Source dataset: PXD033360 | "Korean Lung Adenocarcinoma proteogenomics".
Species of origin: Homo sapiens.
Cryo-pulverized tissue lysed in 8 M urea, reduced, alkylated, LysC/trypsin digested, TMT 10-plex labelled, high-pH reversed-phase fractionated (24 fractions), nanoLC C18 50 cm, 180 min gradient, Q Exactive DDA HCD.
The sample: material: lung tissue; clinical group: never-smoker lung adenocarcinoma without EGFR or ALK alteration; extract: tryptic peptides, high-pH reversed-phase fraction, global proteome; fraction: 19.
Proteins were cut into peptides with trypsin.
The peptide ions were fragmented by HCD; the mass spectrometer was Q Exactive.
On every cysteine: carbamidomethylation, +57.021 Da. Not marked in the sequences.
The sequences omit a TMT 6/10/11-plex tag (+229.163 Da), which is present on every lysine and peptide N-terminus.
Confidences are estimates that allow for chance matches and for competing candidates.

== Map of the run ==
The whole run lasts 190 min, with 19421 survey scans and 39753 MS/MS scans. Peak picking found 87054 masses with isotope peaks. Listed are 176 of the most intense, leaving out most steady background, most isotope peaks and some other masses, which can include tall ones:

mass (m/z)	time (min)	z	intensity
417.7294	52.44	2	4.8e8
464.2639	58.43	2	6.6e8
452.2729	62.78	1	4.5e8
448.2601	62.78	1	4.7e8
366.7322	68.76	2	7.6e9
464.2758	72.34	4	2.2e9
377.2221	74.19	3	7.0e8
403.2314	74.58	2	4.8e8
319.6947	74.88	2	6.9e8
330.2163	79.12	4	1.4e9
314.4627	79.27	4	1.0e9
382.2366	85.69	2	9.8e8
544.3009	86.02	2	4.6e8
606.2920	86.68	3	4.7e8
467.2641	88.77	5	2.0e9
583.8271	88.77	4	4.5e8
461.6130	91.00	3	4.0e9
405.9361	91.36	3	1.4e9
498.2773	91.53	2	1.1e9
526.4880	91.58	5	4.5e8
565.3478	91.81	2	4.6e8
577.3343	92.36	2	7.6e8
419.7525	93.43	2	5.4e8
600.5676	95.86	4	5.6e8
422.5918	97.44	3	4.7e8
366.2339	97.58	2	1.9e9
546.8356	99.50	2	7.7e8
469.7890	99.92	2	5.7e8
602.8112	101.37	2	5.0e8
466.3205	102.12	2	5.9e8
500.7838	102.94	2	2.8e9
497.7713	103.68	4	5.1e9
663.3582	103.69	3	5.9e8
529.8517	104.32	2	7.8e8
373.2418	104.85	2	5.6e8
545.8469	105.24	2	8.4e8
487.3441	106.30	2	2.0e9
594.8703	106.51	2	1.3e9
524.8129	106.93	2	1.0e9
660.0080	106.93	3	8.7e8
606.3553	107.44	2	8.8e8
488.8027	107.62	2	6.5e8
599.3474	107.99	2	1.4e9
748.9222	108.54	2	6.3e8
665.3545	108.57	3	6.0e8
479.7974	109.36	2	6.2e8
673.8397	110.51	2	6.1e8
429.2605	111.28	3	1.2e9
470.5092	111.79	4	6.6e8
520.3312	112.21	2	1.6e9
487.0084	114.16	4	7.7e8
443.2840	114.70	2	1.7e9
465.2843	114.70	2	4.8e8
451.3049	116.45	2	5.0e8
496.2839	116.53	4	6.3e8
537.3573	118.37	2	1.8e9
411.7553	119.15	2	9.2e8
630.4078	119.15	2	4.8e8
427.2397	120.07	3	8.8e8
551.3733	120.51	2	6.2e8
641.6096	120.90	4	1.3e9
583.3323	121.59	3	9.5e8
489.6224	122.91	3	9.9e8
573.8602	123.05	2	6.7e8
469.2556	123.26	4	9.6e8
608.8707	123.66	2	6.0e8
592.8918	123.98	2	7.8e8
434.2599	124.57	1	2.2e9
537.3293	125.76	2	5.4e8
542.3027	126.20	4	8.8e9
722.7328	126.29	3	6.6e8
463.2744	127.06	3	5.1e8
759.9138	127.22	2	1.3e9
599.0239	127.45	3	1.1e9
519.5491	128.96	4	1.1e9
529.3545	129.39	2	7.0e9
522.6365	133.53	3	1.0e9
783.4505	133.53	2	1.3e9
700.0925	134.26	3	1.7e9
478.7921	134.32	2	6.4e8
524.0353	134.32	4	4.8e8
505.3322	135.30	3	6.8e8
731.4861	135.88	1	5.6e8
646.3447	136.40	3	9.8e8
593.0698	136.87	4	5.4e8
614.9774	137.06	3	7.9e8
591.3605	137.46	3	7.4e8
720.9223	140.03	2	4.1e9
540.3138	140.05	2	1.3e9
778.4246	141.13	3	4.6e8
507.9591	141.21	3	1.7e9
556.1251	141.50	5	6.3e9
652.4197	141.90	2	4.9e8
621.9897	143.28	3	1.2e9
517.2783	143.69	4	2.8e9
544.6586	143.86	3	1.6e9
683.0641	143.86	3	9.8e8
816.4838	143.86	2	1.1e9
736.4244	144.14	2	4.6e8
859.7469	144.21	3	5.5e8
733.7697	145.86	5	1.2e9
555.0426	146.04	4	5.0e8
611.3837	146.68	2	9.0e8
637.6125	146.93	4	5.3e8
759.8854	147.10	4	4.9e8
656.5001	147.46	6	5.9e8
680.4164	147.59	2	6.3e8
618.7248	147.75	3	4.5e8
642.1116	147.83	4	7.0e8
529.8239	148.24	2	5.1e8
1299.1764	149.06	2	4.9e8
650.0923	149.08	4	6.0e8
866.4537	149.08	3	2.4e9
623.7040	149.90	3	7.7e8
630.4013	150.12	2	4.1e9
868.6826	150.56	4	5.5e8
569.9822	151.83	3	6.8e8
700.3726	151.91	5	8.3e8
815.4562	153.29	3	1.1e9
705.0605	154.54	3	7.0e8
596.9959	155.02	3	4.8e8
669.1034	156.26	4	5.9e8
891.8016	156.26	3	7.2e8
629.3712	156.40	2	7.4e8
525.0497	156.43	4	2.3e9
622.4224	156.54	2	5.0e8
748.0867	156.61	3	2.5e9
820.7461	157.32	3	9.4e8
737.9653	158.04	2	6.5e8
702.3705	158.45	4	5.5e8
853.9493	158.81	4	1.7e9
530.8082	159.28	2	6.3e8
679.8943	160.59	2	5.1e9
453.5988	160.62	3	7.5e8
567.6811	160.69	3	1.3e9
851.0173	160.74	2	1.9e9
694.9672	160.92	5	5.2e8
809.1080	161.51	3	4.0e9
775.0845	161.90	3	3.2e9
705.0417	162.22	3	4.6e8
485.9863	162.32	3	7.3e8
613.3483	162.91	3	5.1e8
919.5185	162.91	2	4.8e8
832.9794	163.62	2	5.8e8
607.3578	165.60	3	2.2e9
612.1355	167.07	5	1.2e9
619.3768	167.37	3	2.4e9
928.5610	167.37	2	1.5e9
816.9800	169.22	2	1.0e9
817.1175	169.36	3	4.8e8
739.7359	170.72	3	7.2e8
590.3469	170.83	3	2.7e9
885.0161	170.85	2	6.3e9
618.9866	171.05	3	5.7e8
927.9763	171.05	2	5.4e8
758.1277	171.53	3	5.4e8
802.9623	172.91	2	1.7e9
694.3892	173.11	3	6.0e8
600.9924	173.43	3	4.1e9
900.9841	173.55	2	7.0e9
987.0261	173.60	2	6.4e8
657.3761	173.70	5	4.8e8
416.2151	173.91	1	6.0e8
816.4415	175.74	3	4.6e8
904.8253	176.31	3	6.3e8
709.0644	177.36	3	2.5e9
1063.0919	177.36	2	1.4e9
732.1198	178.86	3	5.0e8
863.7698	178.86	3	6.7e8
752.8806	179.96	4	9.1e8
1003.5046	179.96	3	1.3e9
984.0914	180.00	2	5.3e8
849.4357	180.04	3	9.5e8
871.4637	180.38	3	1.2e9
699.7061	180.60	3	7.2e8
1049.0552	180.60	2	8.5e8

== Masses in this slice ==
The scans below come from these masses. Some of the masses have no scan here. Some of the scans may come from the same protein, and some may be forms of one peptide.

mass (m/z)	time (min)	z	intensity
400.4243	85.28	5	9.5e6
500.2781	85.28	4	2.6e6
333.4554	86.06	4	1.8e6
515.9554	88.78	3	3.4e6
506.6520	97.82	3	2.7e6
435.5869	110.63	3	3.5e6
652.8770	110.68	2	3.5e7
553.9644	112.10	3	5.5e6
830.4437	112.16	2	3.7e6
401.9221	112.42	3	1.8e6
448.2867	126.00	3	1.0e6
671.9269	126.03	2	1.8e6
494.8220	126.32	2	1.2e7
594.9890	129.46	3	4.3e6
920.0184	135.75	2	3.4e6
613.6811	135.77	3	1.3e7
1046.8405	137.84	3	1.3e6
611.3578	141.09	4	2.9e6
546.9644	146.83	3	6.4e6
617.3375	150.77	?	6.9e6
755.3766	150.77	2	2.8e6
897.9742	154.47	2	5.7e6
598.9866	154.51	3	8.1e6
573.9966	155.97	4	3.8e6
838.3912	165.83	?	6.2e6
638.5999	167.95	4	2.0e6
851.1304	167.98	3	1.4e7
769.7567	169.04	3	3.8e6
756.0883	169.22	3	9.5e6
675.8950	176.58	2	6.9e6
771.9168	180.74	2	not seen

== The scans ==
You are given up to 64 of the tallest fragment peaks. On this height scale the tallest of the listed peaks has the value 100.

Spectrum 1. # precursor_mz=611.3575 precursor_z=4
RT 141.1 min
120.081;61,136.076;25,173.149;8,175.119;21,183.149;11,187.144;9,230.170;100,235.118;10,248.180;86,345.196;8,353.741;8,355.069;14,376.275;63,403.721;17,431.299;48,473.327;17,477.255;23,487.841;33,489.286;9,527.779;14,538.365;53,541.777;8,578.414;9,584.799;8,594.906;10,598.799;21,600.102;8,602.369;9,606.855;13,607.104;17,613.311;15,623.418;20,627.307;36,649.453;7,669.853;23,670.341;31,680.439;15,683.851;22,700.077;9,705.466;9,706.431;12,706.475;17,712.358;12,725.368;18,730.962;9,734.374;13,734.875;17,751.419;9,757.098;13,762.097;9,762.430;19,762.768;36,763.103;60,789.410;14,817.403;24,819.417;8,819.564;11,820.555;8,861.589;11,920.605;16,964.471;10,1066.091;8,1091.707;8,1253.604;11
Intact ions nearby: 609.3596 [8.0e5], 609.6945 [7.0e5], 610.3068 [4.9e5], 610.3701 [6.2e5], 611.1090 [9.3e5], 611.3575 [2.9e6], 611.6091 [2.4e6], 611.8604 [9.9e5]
Peaks accounted for: 376.275 y1, 861.589 y4, 431.299 y4++, 487.841 y5++, 538.365 y6++, 594.906 y7++, 623.418 y8++, 680.439 y9++, 730.962 y10++, 345.196 b1, 541.777 b7++, 598.799 b8++, 1253.604 b9, 627.307 b9++, 683.851 b10++, 734.374 b11++, 613.311 b3-NH3, 670.341 b4-NH3, 817.403 b5-NH3, 964.471 b6-NH3, 725.368 b11-H2O++, 606.855 parent-NH3++++, 120.081 F immonium, 230.170 intact tag, 607.104 parent-NH3++++ isotope, 734.875 b11++ isotope
Top candidate: DREGFFTNGLTLGAKK at M+1 - very high

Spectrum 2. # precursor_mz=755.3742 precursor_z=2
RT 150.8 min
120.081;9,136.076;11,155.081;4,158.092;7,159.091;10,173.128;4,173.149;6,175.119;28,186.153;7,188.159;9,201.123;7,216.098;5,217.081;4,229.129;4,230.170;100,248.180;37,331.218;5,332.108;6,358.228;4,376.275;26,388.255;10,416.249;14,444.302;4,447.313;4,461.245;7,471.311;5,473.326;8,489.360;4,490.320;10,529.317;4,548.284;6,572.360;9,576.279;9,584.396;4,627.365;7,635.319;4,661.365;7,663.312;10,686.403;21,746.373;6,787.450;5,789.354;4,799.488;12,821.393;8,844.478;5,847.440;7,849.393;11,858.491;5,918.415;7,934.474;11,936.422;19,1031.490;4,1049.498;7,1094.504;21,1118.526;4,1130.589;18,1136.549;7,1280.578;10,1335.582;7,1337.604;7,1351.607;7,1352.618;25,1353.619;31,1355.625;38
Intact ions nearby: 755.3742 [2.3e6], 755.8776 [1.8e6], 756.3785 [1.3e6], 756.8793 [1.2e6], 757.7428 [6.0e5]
Peaks accounted for: 175.119 y1, 461.245 y4, 661.365 y6, 847.440 y7, 934.474 y8, 1094.504 y9, 416.249 b1, 576.279 b2, 663.312 b3, 849.393 b4, 936.422 b5, 1049.498 b6, 1136.549 b7, 158.092 y1-NH3, 229.129 y2-NH3, 918.415 b5-H2O, 1031.490 b6-H2O, 1118.526 b7-H2O, 388.255 a1, 548.284 a2, 635.319 a3, 821.393 a4, 746.373 parent-H2O++, 159.091 W immonium, 230.170 intact tag
Top candidate: WCSWSLSQAR - very high

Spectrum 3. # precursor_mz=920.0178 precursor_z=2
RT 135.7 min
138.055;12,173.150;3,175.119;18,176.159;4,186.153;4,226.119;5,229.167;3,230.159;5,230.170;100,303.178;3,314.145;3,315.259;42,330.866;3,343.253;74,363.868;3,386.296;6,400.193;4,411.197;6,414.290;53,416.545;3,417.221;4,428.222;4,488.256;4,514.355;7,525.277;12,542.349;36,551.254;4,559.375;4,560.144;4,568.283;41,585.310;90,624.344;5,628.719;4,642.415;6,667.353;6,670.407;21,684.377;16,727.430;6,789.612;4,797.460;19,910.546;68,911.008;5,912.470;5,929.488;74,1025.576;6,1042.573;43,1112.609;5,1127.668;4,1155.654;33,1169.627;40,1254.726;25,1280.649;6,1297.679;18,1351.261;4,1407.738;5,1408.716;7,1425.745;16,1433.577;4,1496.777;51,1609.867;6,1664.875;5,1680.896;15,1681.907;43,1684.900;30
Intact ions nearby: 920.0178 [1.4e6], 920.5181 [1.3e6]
Peaks accounted for: 175.119 y1, 303.178 y2, 417.221 y4, 488.256 y5, 585.310 y6, 684.377 y7, 797.460 y8, 910.546 y9, 1025.576 y10, 1112.609 y11, 1169.627 y12, 1297.679 y13, 1425.745 y14, 1496.777 y15, 343.253 b1, 414.290 b2, 542.349 b3, 670.407 b4, 727.430 b5, 929.488 b7, 1042.573 b8, 1155.654 b9, 1254.726 b10, 400.193 y4-NH3, 568.283 y6-NH3, 667.353 y7-NH3, 1280.649 y13-NH3, 1407.738 y14-H2O, 1408.716 y14-NH3, 315.259 a1, 386.296 a2, 514.355 a3, 642.415 a4, 1127.668 a9, 911.008 parent-H2O++, 226.119 internal PAG, 314.145 internal QQG, 411.197 internal PAGGQ, 230.170 intact tag
Top candidate: LAQQGSDLIVPAGGQR - very high

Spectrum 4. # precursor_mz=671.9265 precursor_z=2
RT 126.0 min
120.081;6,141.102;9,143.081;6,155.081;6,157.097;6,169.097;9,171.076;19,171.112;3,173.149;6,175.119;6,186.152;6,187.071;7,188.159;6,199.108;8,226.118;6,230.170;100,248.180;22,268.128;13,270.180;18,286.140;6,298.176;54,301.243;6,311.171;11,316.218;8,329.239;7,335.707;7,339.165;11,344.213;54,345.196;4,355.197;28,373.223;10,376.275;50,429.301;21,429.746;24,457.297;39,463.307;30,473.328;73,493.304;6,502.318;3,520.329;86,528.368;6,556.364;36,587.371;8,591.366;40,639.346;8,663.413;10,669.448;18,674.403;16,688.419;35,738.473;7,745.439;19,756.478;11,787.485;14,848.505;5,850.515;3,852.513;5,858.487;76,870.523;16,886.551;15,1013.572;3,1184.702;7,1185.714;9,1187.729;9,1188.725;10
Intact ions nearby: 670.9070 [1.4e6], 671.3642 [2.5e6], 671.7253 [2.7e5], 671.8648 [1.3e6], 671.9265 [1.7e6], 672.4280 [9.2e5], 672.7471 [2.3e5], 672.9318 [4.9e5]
Peaks accounted for: 376.275 y1, 473.328 y2, 587.371 y3, 674.403 y4, 787.485 y5, 886.551 y6, 344.213 b1, 457.297 b2, 556.364 b3, 669.448 b4, 756.478 b5, 870.523 b6, 738.473 b5-H2O, 852.513 b6-H2O, 316.218 a1, 429.301 a2, 528.368 a3, 663.413 parent-NH3++, 230.170 intact tag
Top candidate: NIVLSNPK - very high

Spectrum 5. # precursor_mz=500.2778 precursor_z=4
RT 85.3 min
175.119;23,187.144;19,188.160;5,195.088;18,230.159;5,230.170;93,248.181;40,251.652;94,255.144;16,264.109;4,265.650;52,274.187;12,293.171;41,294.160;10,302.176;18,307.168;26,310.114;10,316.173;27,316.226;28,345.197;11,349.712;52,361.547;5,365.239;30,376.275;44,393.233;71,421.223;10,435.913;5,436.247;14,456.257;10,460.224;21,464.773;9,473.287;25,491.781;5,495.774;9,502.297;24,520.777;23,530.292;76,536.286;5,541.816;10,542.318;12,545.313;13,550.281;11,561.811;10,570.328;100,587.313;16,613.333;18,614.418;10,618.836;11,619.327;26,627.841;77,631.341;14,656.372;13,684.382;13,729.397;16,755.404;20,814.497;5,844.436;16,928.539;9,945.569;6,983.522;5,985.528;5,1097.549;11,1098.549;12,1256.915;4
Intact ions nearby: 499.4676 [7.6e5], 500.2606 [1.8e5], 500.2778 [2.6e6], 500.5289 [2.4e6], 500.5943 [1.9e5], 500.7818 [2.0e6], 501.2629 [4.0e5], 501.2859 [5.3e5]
Peaks accounted for: 376.275 y1, 316.226 y3++, 945.569 y6, 473.287 y6++, 541.816 y7++, 361.547 y7+++, 570.328 y8++, 627.841 y9++, 684.382 y10++, 393.233 b1, 530.292 b2, 265.650 b2++, 631.341 b3, 316.173 b3++, 614.418 y3-NH3, 814.497 y5-NH3, 928.539 y6-NH3, 464.773 y6-NH3++, 561.811 y8-NH3++, 618.836 y9-H2O++, 619.327 y9-NH3++, 613.333 b3-H2O, 307.168 b3-H2O++, 421.223 b5-H2O++, 365.239 a1, 502.297 a2, 495.774 parent-H2O++++, 195.088 internal GH, 310.114 internal N(deam)GH, 456.257 internal AEVR, 230.170 intact tag, 542.318 y7++ isotope
Top candidate: YHTIN(deam)GHNAEVRK - very high

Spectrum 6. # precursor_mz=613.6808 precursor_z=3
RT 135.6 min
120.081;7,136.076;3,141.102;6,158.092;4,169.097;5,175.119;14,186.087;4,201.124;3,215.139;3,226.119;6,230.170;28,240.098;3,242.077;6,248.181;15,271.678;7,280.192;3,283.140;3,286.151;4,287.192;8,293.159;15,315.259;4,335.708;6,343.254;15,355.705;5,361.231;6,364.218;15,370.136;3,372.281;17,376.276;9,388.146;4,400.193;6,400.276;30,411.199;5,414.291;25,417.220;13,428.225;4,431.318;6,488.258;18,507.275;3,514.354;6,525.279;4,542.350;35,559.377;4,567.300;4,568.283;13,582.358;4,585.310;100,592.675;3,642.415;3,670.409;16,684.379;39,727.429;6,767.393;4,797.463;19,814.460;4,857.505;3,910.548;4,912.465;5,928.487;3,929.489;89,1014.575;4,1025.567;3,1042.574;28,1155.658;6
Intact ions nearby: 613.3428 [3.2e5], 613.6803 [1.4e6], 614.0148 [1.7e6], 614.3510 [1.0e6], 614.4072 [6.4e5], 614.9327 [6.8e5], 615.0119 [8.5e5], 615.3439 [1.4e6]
The same neutral mass as scan 3, in a different charge state and at about the same time. Shared peaks include scan 3's y1, y4, y5, y6, y7, y8, y9 and y10.
Peaks accounted for: 175.119 y1, 417.220 y4, 488.258 y5, 585.310 y6, 293.159 y6++, 684.379 y7, 797.463 y8, 910.548 y9, 1025.567 y10, 343.254 b1, 414.291 b2, 542.350 b3, 670.409 b4, 727.429 b5, 814.460 b6, 929.489 b7, 1042.574 b8, 1155.658 b9, 158.092 y1-NH3, 286.151 y2-NH3, 400.193 y4-NH3, 568.283 y6-NH3, 912.465 b7-NH3, 315.259 a1, 514.354 a3, 642.415 a4, 1014.575 a8, 141.102 internal PA-CO, 169.097 internal PA, 186.087 internal QG, 226.119 internal PAG, 283.140 internal PAGG, 388.146 internal QGSD, 411.199 internal PAGGQ, 230.170 intact tag
Top candidate: LAQQGSDLIVPAGGQR - very high

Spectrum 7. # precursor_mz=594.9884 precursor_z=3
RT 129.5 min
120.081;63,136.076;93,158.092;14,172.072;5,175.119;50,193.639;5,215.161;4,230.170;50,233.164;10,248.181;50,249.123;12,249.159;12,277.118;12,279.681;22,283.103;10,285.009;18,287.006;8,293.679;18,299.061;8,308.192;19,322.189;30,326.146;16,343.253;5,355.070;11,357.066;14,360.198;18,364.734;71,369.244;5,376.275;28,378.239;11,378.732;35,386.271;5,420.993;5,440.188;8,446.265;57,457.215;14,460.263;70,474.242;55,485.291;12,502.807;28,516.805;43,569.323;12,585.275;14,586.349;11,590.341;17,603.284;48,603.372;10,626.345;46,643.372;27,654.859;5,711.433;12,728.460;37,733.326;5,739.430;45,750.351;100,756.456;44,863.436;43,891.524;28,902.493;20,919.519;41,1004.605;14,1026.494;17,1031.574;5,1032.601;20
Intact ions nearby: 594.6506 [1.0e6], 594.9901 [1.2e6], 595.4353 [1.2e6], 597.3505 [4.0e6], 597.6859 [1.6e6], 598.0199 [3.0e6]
Peaks accounted for: 175.119 y1, 360.198 y3, 474.242 y4, 603.284 y5, 750.351 y6, 863.436 y7, 1026.494 y8, 386.271 b1, 193.639 b1++, 586.349 b3, 293.679 b3++, 643.372 b4, 322.189 b4++, 756.456 b5, 378.732 b5++, 919.519 b6, 460.263 b6++, 1032.601 b7, 516.805 b7++, 590.341 b8++, 654.859 b9++, 158.092 y1-NH3, 457.215 y4-NH3, 585.275 y5-H2O, 733.326 y6-NH3, 569.323 b3-NH3, 626.345 b4-NH3, 739.430 b5-NH3, 902.493 b6-NH3, 728.460 a5, 891.524 a6, 1004.605 a7, 172.072 internal NG, 249.123 internal FE-CO, 277.118 internal FE, 120.081 F immonium, 136.076 Y immonium, 230.170 intact tag
Top candidate: RAEGLYLFENGQR at M+1 - very high

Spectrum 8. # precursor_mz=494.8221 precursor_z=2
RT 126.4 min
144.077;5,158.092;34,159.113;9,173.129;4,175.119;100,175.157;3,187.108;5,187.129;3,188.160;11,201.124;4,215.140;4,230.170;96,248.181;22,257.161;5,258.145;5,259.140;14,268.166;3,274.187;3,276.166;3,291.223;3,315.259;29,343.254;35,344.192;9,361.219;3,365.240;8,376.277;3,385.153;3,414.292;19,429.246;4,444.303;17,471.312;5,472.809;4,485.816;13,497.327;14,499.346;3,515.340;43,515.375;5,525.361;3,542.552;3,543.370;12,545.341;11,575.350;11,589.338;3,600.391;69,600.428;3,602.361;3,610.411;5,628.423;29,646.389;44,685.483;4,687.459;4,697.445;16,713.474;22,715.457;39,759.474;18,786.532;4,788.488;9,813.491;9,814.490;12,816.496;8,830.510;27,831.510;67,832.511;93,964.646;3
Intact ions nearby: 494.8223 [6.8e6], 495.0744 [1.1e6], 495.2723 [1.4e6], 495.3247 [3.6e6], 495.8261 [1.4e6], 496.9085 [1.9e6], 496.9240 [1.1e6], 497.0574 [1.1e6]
Peaks accounted for: 175.119 y1, 274.187 y2, 361.219 y3, 575.350 y5, 646.389 y6, 343.254 b1, 414.292 b2, 515.340 b3, 628.423 b4, 715.457 b5, 158.092 y1-NH3, 257.161 y2-NH3, 344.192 y3-NH3, 497.327 b3-H2O, 610.411 b4-H2O, 697.445 b5-H2O, 315.259 a1, 600.428 a4, 687.459 a5, 485.816 parent-H2O++, 159.113 internal SV-CO, 173.129 internal LS-CO, 187.108 internal SV, 201.124 internal LS, 215.140 internal TL, 230.170 intact tag
Top candidate: LATLSVR - high

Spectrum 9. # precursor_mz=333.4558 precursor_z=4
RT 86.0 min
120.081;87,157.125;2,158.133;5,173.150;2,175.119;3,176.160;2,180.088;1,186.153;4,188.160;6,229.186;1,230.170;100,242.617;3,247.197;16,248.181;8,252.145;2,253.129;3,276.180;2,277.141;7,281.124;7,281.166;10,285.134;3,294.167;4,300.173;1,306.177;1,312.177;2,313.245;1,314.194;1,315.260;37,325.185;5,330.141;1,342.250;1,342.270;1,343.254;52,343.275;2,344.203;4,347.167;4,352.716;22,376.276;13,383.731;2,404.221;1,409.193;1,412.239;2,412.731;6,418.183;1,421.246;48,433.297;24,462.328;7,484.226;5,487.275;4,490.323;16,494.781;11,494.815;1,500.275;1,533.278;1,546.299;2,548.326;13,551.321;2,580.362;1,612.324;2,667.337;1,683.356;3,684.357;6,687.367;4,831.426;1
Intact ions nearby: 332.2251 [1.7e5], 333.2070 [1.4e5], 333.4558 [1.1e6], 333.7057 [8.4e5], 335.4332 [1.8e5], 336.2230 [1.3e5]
Peaks accounted for: 376.276 y1, 433.297 y2, 548.326 y3, 352.716 y4++, 421.246 y5++, 281.166 y5+++, 494.781 y6++, 343.254 b1, 490.323 b2, 314.194 b3++, 300.173 b5+++, 344.203 y4-NH3++, 412.239 y5-H2O++, 412.731 y5-NH3++, 383.731 b4-NH3++, 315.260 a1, 462.328 a2, 285.134 internal FH, 294.167 internal HR, 409.193 internal HRD, 120.081 F immonium, 230.170 intact tag
Top candidate: IFHRDGK - very high

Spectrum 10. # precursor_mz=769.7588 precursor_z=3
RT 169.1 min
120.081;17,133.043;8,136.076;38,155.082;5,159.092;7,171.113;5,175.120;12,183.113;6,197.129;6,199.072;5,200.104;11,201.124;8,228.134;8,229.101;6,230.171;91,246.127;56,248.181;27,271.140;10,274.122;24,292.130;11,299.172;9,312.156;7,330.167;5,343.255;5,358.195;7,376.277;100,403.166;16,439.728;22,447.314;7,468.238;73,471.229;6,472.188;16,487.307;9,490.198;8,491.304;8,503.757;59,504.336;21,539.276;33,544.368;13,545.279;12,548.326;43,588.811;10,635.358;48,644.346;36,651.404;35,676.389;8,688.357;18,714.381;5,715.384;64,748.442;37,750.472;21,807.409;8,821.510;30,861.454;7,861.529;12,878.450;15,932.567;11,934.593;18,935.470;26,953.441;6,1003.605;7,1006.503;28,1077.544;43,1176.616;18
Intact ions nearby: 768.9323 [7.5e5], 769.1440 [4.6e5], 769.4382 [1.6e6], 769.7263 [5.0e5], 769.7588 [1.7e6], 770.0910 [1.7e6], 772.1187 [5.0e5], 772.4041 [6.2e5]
Peaks accounted for: 376.277 y1, 491.304 y2, 548.326 y3, 635.358 y4, 748.442 y5, 861.529 y6, 932.567 y7, 1003.605 y8, 545.279 b3, 644.346 b4, 715.384 b5, 878.450 b6, 935.470 b7, 1006.503 b8, 1077.544 b9, 1176.616 b10, 171.113 internal AV, 183.113 internal LS-H2O, 200.104 internal QA, 201.124 internal LS, 228.134 internal VQ, 271.140 internal QAA, 292.130 internal AYG, 299.172 internal AVQ, 136.076 Y immonium, 230.171 intact tag
Top candidate: DEAVAYGAAVQAAILSGDK - very high

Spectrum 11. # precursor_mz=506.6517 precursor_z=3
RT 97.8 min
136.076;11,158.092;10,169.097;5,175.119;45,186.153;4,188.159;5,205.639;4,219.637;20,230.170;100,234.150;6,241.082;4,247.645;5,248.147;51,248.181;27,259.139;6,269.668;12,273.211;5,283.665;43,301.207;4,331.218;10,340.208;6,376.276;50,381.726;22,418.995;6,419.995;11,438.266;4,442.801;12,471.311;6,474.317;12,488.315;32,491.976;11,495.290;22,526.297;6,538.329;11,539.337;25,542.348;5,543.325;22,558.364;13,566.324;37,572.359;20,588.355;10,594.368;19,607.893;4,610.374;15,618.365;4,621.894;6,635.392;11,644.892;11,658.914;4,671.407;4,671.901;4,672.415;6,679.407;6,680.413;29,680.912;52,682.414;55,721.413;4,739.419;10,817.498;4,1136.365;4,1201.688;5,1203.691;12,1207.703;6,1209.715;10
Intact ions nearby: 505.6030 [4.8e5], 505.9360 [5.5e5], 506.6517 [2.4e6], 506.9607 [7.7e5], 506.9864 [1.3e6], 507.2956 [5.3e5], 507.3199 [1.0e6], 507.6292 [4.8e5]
Peaks accounted for: 175.119 y1, 543.325 y5, 594.368 y9++, 331.218 b1, 618.365 b4, 488.315 b5++, 572.359 b7++, 621.894 b8++, 672.415 b9++, 158.092 y1-NH3, 259.139 y2-NH3, 526.297 y5-NH3, 230.170 intact tag
Top candidate: TSSLKPAVTR - moderate

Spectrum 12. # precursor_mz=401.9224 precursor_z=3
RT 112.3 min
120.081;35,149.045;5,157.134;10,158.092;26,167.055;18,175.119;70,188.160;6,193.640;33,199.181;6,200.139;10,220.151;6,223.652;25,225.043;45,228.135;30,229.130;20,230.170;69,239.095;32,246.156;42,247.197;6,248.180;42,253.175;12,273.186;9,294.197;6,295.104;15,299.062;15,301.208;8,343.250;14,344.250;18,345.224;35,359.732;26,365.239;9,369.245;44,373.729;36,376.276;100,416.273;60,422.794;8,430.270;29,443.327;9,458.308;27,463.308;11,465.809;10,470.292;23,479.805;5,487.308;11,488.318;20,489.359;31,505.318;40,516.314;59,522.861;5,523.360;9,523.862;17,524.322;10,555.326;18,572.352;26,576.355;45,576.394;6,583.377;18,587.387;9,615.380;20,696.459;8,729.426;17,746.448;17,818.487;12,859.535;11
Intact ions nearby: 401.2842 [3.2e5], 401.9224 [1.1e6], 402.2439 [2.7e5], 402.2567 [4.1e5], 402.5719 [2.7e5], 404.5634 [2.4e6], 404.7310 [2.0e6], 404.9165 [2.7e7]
Peaks accounted for: 175.119 y1, 246.156 y2, 345.224 y3, 458.308 y4, 572.352 y5, 818.487 y7, 193.640 b1++, 746.448 b4, 373.729 b4++, 859.535 b5, 430.270 b5++, 479.805 b6++, 158.092 y1-NH3, 229.130 y2-NH3, 555.326 y5-NH3, 516.314 b2-NH3, 615.380 b3-NH3, 729.426 b4-NH3, 120.081 F immonium, 230.170 intact tag
Top candidate: RFVNLVAR - very high

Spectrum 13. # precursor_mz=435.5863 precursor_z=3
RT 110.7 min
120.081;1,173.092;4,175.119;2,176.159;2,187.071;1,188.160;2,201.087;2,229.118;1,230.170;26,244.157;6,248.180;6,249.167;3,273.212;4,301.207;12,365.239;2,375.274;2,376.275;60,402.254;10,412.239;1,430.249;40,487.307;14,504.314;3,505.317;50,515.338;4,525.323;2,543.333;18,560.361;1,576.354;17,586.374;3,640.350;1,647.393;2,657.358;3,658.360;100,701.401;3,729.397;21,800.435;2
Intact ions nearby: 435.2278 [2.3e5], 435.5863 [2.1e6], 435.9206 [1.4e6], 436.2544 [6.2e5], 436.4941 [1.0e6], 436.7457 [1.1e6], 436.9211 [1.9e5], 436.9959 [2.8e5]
Peaks accounted for: 376.275 y1, 505.317 y2, 576.354 y3, 647.393 y4, 301.207 b1, 430.249 b2, 543.333 b3, 658.360 b4, 729.397 b5, 800.435 b6, 487.307 y2-H2O, 244.157 y2-H2O++, 412.239 b2-H2O, 525.323 b3-H2O, 640.350 b4-H2O, 273.212 a1, 402.254 a2, 515.338 a3, 701.401 a5, 173.092 internal AE-CO, 187.071 internal DA, 201.087 internal AE, 229.118 internal LD, 230.170 intact tag
Top candidate: AELDAAEK - very high

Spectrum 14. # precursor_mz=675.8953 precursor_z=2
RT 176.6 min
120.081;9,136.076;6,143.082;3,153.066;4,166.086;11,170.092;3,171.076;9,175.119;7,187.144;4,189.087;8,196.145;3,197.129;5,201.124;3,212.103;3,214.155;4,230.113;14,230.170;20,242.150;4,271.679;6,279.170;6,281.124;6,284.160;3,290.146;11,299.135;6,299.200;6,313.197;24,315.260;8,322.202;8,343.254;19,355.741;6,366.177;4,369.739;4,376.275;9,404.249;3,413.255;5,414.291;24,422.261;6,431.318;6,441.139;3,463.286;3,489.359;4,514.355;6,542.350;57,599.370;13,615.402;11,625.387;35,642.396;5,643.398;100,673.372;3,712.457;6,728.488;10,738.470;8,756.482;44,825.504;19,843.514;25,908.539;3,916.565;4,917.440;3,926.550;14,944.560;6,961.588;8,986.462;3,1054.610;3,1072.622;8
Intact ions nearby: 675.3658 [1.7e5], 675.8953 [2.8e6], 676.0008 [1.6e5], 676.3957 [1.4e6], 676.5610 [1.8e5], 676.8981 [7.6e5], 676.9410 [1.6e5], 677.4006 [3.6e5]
Peaks accounted for: 166.086 y1, 279.170 y2, 343.254 b1, 414.291 b2, 542.350 b3, 643.398 b4, 756.482 b5, 843.514 b6, 944.560 b7, 1072.622 b8, 625.387 b4-H2O, 738.470 b5-H2O, 825.504 b6-H2O, 926.550 b7-H2O, 1054.610 b8-H2O, 315.260 a1, 514.355 a3, 615.402 a4, 728.488 a5, 916.565 a7, 171.076 internal ST-H2O, 189.087 internal ST, 201.124 internal LS, 212.103 internal QT-H2O, 214.155 internal QL-CO, 230.113 internal QT, 242.150 internal QL, 120.081 F immonium, 230.170 intact tag
Top candidate: LAQTLSTQLF - very high

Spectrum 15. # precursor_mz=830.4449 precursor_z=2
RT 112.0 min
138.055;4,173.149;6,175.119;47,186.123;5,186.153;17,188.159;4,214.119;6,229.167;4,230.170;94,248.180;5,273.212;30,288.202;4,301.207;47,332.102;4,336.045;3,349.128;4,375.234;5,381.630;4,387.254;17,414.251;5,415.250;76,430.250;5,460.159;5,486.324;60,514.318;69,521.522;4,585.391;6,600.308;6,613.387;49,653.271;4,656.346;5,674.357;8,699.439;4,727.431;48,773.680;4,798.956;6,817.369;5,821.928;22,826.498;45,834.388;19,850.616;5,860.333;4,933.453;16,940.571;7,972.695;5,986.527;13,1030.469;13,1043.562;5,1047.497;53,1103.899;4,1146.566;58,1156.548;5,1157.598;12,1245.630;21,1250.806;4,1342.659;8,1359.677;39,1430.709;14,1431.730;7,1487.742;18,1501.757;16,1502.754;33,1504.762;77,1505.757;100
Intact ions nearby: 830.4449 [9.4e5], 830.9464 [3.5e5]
Peaks accounted for: 175.119 y1, 288.202 y2, 375.234 y3, 674.357 y6, 834.388 y7, 933.453 y8, 1047.497 y9, 1146.566 y10, 1245.630 y11, 1359.677 y12, 301.207 b1, 415.250 b2, 514.318 b3, 613.387 b4, 727.431 b5, 826.498 b6, 986.527 b7, 1157.598 b9, 600.308 y5-NH3, 656.346 y6-H2O, 817.369 y7-NH3, 1030.469 y9-NH3, 1342.659 y12-NH3, 273.212 a1, 387.254 a2, 486.324 a3, 585.391 a4, 699.439 a5, 821.928 parent-NH3++, 186.123 internal NV-CO, 214.119 internal NV, 332.102 internal CGN, 460.159 internal CGNQ, 230.170 intact tag
Top candidate: ANVVNVCGNQSIR - very high

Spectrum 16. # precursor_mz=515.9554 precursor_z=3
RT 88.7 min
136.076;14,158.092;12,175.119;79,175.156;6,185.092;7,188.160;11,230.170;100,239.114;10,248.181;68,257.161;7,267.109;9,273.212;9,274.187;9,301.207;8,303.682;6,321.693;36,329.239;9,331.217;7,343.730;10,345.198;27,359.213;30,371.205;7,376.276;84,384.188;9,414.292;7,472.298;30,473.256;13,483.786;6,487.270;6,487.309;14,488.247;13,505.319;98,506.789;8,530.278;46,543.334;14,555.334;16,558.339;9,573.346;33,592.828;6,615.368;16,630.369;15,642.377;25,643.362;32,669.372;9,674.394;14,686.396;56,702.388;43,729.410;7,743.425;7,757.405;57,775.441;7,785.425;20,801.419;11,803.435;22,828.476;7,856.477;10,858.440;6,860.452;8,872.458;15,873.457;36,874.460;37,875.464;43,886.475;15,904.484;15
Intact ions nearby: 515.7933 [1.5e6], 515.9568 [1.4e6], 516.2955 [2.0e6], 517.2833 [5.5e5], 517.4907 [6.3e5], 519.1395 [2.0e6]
Peaks accounted for: 376.276 y1, 505.319 y2, 642.377 y3, 321.693 y3++, 743.425 y4, 359.213 b1, 472.298 b2, 573.346 b3, 702.388 b4, 803.435 b5, 904.484 b6, 487.309 y2-H2O, 555.334 b3-H2O, 785.425 b5-H2O, 886.475 b6-H2O, 331.217 a1, 674.394 a4, 775.441 a5, 230.170 intact tag
Top candidate: ELTETTHEK - very high

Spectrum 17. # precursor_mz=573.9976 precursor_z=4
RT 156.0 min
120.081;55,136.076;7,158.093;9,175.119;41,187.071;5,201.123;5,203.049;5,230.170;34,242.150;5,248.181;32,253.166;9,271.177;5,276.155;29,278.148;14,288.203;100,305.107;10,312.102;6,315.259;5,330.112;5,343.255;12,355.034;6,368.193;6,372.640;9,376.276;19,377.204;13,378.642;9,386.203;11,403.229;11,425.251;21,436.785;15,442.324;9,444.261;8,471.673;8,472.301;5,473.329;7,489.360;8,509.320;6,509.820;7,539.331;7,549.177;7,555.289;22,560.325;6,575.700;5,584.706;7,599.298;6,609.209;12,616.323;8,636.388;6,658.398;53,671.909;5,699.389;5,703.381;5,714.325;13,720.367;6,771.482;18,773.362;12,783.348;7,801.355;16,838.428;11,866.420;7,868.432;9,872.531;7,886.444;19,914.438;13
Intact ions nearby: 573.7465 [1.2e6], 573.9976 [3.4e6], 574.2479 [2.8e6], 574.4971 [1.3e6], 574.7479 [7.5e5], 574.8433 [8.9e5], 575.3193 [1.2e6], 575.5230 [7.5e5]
Peaks accounted for: nothing assigned
Top candidate: no confident match

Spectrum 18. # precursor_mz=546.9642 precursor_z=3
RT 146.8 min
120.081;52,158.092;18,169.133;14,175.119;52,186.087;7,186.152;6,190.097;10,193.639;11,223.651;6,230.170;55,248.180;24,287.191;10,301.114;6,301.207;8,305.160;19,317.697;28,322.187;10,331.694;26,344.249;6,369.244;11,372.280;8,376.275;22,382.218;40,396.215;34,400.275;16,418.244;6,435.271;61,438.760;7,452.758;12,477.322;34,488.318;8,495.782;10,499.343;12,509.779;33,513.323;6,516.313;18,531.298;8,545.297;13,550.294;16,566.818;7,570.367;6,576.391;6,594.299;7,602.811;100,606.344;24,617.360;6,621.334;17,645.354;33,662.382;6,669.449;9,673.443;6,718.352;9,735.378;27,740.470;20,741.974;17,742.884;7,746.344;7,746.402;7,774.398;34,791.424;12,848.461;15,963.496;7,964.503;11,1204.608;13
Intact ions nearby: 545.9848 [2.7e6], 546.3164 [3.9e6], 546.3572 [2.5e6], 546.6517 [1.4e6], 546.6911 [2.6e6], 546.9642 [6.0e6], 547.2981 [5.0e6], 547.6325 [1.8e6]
Peaks accounted for: 175.119 y1, 322.187 y2, 435.271 y3, 550.294 y4, 621.334 y5, 735.378 y6, 848.461 y7, 193.639 b1++, 662.382 b3, 331.694 b3++, 791.424 b4, 396.215 b4++, 452.758 b5++, 509.779 b6++, 545.297 b7++, 1204.608 b8, 602.811 b8++, 158.092 y1-NH3, 305.160 y2-NH3, 418.244 y3-NH3, 718.352 y6-NH3, 516.313 b2-NH3, 645.354 b3-NH3, 774.398 b4-NH3, 594.299 b8-NH3++, 186.087 internal NA, 301.114 internal NAD, 120.081 F immonium, 230.170 intact tag
Top candidate: RFEELNADLFR - very high

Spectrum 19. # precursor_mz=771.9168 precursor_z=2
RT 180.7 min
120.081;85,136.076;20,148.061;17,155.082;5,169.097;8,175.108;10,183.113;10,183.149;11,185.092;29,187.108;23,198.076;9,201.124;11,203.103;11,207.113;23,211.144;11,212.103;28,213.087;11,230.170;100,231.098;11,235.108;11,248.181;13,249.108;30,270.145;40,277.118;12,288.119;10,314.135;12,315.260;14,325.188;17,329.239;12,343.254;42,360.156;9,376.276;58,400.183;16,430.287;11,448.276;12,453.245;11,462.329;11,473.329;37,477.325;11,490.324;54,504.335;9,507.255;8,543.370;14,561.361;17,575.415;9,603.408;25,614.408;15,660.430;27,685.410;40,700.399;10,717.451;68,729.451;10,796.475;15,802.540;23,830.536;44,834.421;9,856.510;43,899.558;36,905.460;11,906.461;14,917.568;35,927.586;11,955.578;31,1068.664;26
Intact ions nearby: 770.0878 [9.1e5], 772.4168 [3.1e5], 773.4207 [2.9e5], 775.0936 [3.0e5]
Peaks accounted for: 148.061 y1, 249.108 y2, 343.254 b1, 490.324 b2, 603.408 b3, 660.430 b4, 717.451 b5, 830.536 b6, 917.568 b7, 231.098 y2-H2O, 899.558 b7-H2O, 315.260 a1, 462.329 a2, 575.415 a3, 802.540 a6, 120.081 F immonium, 230.170 intact tag
Top candidate: LFIGGLSFETTE - very high

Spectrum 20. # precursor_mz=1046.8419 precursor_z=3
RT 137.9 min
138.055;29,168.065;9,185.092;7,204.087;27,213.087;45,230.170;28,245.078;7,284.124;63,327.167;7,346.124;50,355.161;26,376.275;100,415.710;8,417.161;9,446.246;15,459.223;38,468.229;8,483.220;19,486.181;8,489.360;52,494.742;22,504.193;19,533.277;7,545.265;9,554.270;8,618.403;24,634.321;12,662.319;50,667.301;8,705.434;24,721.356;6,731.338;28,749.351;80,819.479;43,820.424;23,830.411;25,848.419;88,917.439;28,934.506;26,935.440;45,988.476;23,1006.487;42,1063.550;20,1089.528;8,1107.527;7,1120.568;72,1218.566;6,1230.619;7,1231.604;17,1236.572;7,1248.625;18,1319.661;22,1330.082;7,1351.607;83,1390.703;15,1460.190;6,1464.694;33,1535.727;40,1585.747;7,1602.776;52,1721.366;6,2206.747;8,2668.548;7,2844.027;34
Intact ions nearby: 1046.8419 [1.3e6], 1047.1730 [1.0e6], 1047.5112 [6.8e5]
Peaks accounted for: 376.275 y1, 489.360 y2, 618.403 y3, 705.434 y4, 819.479 y5, 934.506 y6, 1063.550 y7, 1120.568 y8, 1248.625 y9, 1319.661 y10, 1390.703 y11, 1602.776 y13, 446.246 b2, 533.277 b3, 662.319 b4, 749.351 b5, 848.419 b6, 1006.487 b8, 1107.527 b9, 1236.572 b10, 1351.607 b11, 1464.694 b12, 1535.727 b13, 1230.619 y9-H2O, 1231.604 y9-NH3, 1585.747 y13-NH3, 731.338 b5-H2O, 830.411 b6-H2O, 917.439 b7-H2O, 988.476 b8-H2O, 1089.528 b9-H2O, 1218.566 b10-H2O, 634.321 a4, 721.356 a5, 820.424 a6, 185.092 internal PD-CO, 213.087 internal PD, 245.078 internal ED, 284.124 internal APD, 346.124 internal ESE, 355.161 internal APDA, 417.161 internal ATED, 483.220 internal PDAAQ, 230.170 intact tag
Top candidate: SESESVSATEDLAPDAAQGEDNSEIK at M+1 - very high

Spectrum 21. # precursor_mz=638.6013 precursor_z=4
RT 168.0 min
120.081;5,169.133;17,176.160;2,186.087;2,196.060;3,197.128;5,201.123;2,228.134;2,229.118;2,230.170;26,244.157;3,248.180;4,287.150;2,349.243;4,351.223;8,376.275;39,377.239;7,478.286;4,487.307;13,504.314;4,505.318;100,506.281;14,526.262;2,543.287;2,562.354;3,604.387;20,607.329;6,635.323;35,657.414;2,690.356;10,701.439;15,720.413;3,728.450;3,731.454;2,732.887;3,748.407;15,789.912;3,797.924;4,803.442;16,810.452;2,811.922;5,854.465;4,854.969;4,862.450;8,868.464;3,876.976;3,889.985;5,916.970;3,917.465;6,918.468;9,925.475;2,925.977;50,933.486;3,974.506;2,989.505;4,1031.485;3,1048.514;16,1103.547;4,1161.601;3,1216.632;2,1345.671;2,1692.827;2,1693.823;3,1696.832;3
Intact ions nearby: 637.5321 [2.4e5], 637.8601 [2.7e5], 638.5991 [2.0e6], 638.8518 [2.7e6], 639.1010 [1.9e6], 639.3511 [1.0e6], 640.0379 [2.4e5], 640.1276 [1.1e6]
Peaks accounted for: 376.275 y1, 505.318 y2, 604.387 y3, 701.439 y4, 351.223 y4++, 377.239 b1, 506.281 b2, 635.323 b3, 748.407 b4, 862.450 b5, 933.486 b6, 1048.514 b7, 1161.601 b8, 732.887 b10++, 811.922 b12++, 868.464 b13++, 925.977 b14++, 974.506 b15++, 487.307 y2-H2O, 244.157 y2-H2O++, 1031.485 b7-NH3, 916.970 b14-H2O++, 917.465 b14-NH3++, 349.243 a1, 478.286 a2, 607.329 a3, 720.413 a4, 169.133 internal PV-CO, 186.087 internal NA, 197.128 internal PV, 201.123 internal DL-CO, 228.134 internal LN, 229.118 internal DL, 120.081 F immonium, 230.170 intact tag
Top candidate: FEELNADLFRGTLDPVEK - very high

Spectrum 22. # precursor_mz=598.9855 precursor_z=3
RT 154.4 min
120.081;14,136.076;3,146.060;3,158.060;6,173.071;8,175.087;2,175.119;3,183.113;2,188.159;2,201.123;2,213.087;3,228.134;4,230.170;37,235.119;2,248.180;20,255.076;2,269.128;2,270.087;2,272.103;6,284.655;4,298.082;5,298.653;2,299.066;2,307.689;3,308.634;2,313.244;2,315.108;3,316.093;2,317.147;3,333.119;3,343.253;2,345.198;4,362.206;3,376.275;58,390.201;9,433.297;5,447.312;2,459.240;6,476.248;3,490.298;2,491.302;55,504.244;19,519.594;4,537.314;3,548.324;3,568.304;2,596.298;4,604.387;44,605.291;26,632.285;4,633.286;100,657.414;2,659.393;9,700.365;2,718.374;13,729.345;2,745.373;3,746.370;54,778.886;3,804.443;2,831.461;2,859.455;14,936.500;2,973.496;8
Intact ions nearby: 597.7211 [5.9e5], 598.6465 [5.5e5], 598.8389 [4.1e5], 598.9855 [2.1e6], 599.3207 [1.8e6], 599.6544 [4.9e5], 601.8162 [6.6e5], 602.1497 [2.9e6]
Peaks accounted for: 376.275 y1, 491.302 y2, 604.387 y3, 936.500 y5, 390.201 b1, 504.244 b2, 633.286 b3, 746.370 b4, 859.455 b5, 973.496 b6, 804.443 y4-H2O, 729.345 b4-NH3, 362.206 a1, 476.248 a2, 605.291 a3, 718.374 a4, 831.461 a5, 228.134 internal IN, 333.119 internal NW(diox), 230.170 intact tag
Top candidate: CNEIINW(diox)LDK - high

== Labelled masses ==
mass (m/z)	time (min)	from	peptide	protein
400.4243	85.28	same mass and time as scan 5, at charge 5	YHTIN(deam)GHNAEVRK	HNRNPA2B1
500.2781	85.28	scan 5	YHTIN(deam)GHNAEVRK	HNRNPA2B1
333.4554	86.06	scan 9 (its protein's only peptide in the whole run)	IFHRDGK	PIK3R1 (rests on one peptide)
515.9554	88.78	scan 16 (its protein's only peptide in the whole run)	ELTETTHEK	BICD1 (rests on one peptide)
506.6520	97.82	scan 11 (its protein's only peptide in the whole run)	TSSLKPAVTR (uncertain)	ARB2A, if the peptide is right (rests on one peptide)
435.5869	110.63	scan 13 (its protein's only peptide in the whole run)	AELDAAEK	ASPH (rests on one peptide)
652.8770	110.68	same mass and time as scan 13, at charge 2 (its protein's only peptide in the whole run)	AELDAAEK	ASPH (rests on one peptide)
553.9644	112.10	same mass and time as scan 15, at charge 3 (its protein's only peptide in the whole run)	ANVVNVCGNQSIR	RNASE3 (rests on one peptide)
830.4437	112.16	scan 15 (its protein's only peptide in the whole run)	ANVVNVCGNQSIR	RNASE3 (rests on one peptide)
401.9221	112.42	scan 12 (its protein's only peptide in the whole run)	RFVNLVAR	SNX8 (rests on one peptide)
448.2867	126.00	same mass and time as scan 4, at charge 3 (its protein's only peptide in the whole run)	NIVLSNPK	ECHDC3 (rests on one peptide)
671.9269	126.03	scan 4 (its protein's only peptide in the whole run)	NIVLSNPK	ECHDC3 (rests on one peptide)
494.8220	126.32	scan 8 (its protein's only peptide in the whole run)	LATLSVR	EFL1 (or a close relative) (rests on one peptide)
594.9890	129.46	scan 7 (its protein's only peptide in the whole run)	RAEGLYLFENGQR at M+1	CLEC11A (rests on one peptide)
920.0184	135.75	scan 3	LAQQGSDLIVPAGGQR	ARFIP1
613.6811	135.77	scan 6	LAQQGSDLIVPAGGQR	ARFIP1
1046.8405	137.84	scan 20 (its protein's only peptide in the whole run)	SESESVSATEDLAPDAAQGEDNSEIK at M+1	BIN2 (rests on one peptide)
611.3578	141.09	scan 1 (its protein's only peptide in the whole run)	DREGFFTNGLTLGAKK at M+1	PFN2 (rests on one peptide)
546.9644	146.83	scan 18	RFEELNADLFR	HSPA8 (or a close relative)
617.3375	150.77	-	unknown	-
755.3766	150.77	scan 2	WCSWSLSQAR	SLC3A2
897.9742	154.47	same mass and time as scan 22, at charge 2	CNEIINW(diox)LDK	HSPA8
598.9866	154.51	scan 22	CNEIINW(diox)LDK	HSPA8
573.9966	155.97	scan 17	unknown	-
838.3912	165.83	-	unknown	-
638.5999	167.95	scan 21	FEELNADLFRGTLDPVEK	HSPA8
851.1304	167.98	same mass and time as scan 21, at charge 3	FEELNADLFRGTLDPVEK	HSPA8
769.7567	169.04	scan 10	DEAVAYGAAVQAAILSGDK	HSPA8
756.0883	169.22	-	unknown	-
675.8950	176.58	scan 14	LAQTLSTQLF	ARFIP1
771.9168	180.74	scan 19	LFIGGLSFETTE	HNRNPA2B1

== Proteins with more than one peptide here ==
- Scans 3, 6 and 14: 2 peptides of Arfaptin-1 (ARFIP1, P53367). These scans cover residues 88-103 and 178-187 of its 373 residues.
- Scans 5 and 19: 2 peptides of Heterogeneous nuclear ribonucleoproteins A2/B1 (HNRNPA2B1, P22626). These scans cover residues 23-34 and 174-186 of its 353 residues.
- Scans 10, 18, 21 and 22: 4 peptides of Heat shock cognate 71 kDa protein (HSPA8, P11142). These scans cover residues 301-319, 366-384 and 574-583 of its 646 residues. 1 of the peptides could also come from a close relative.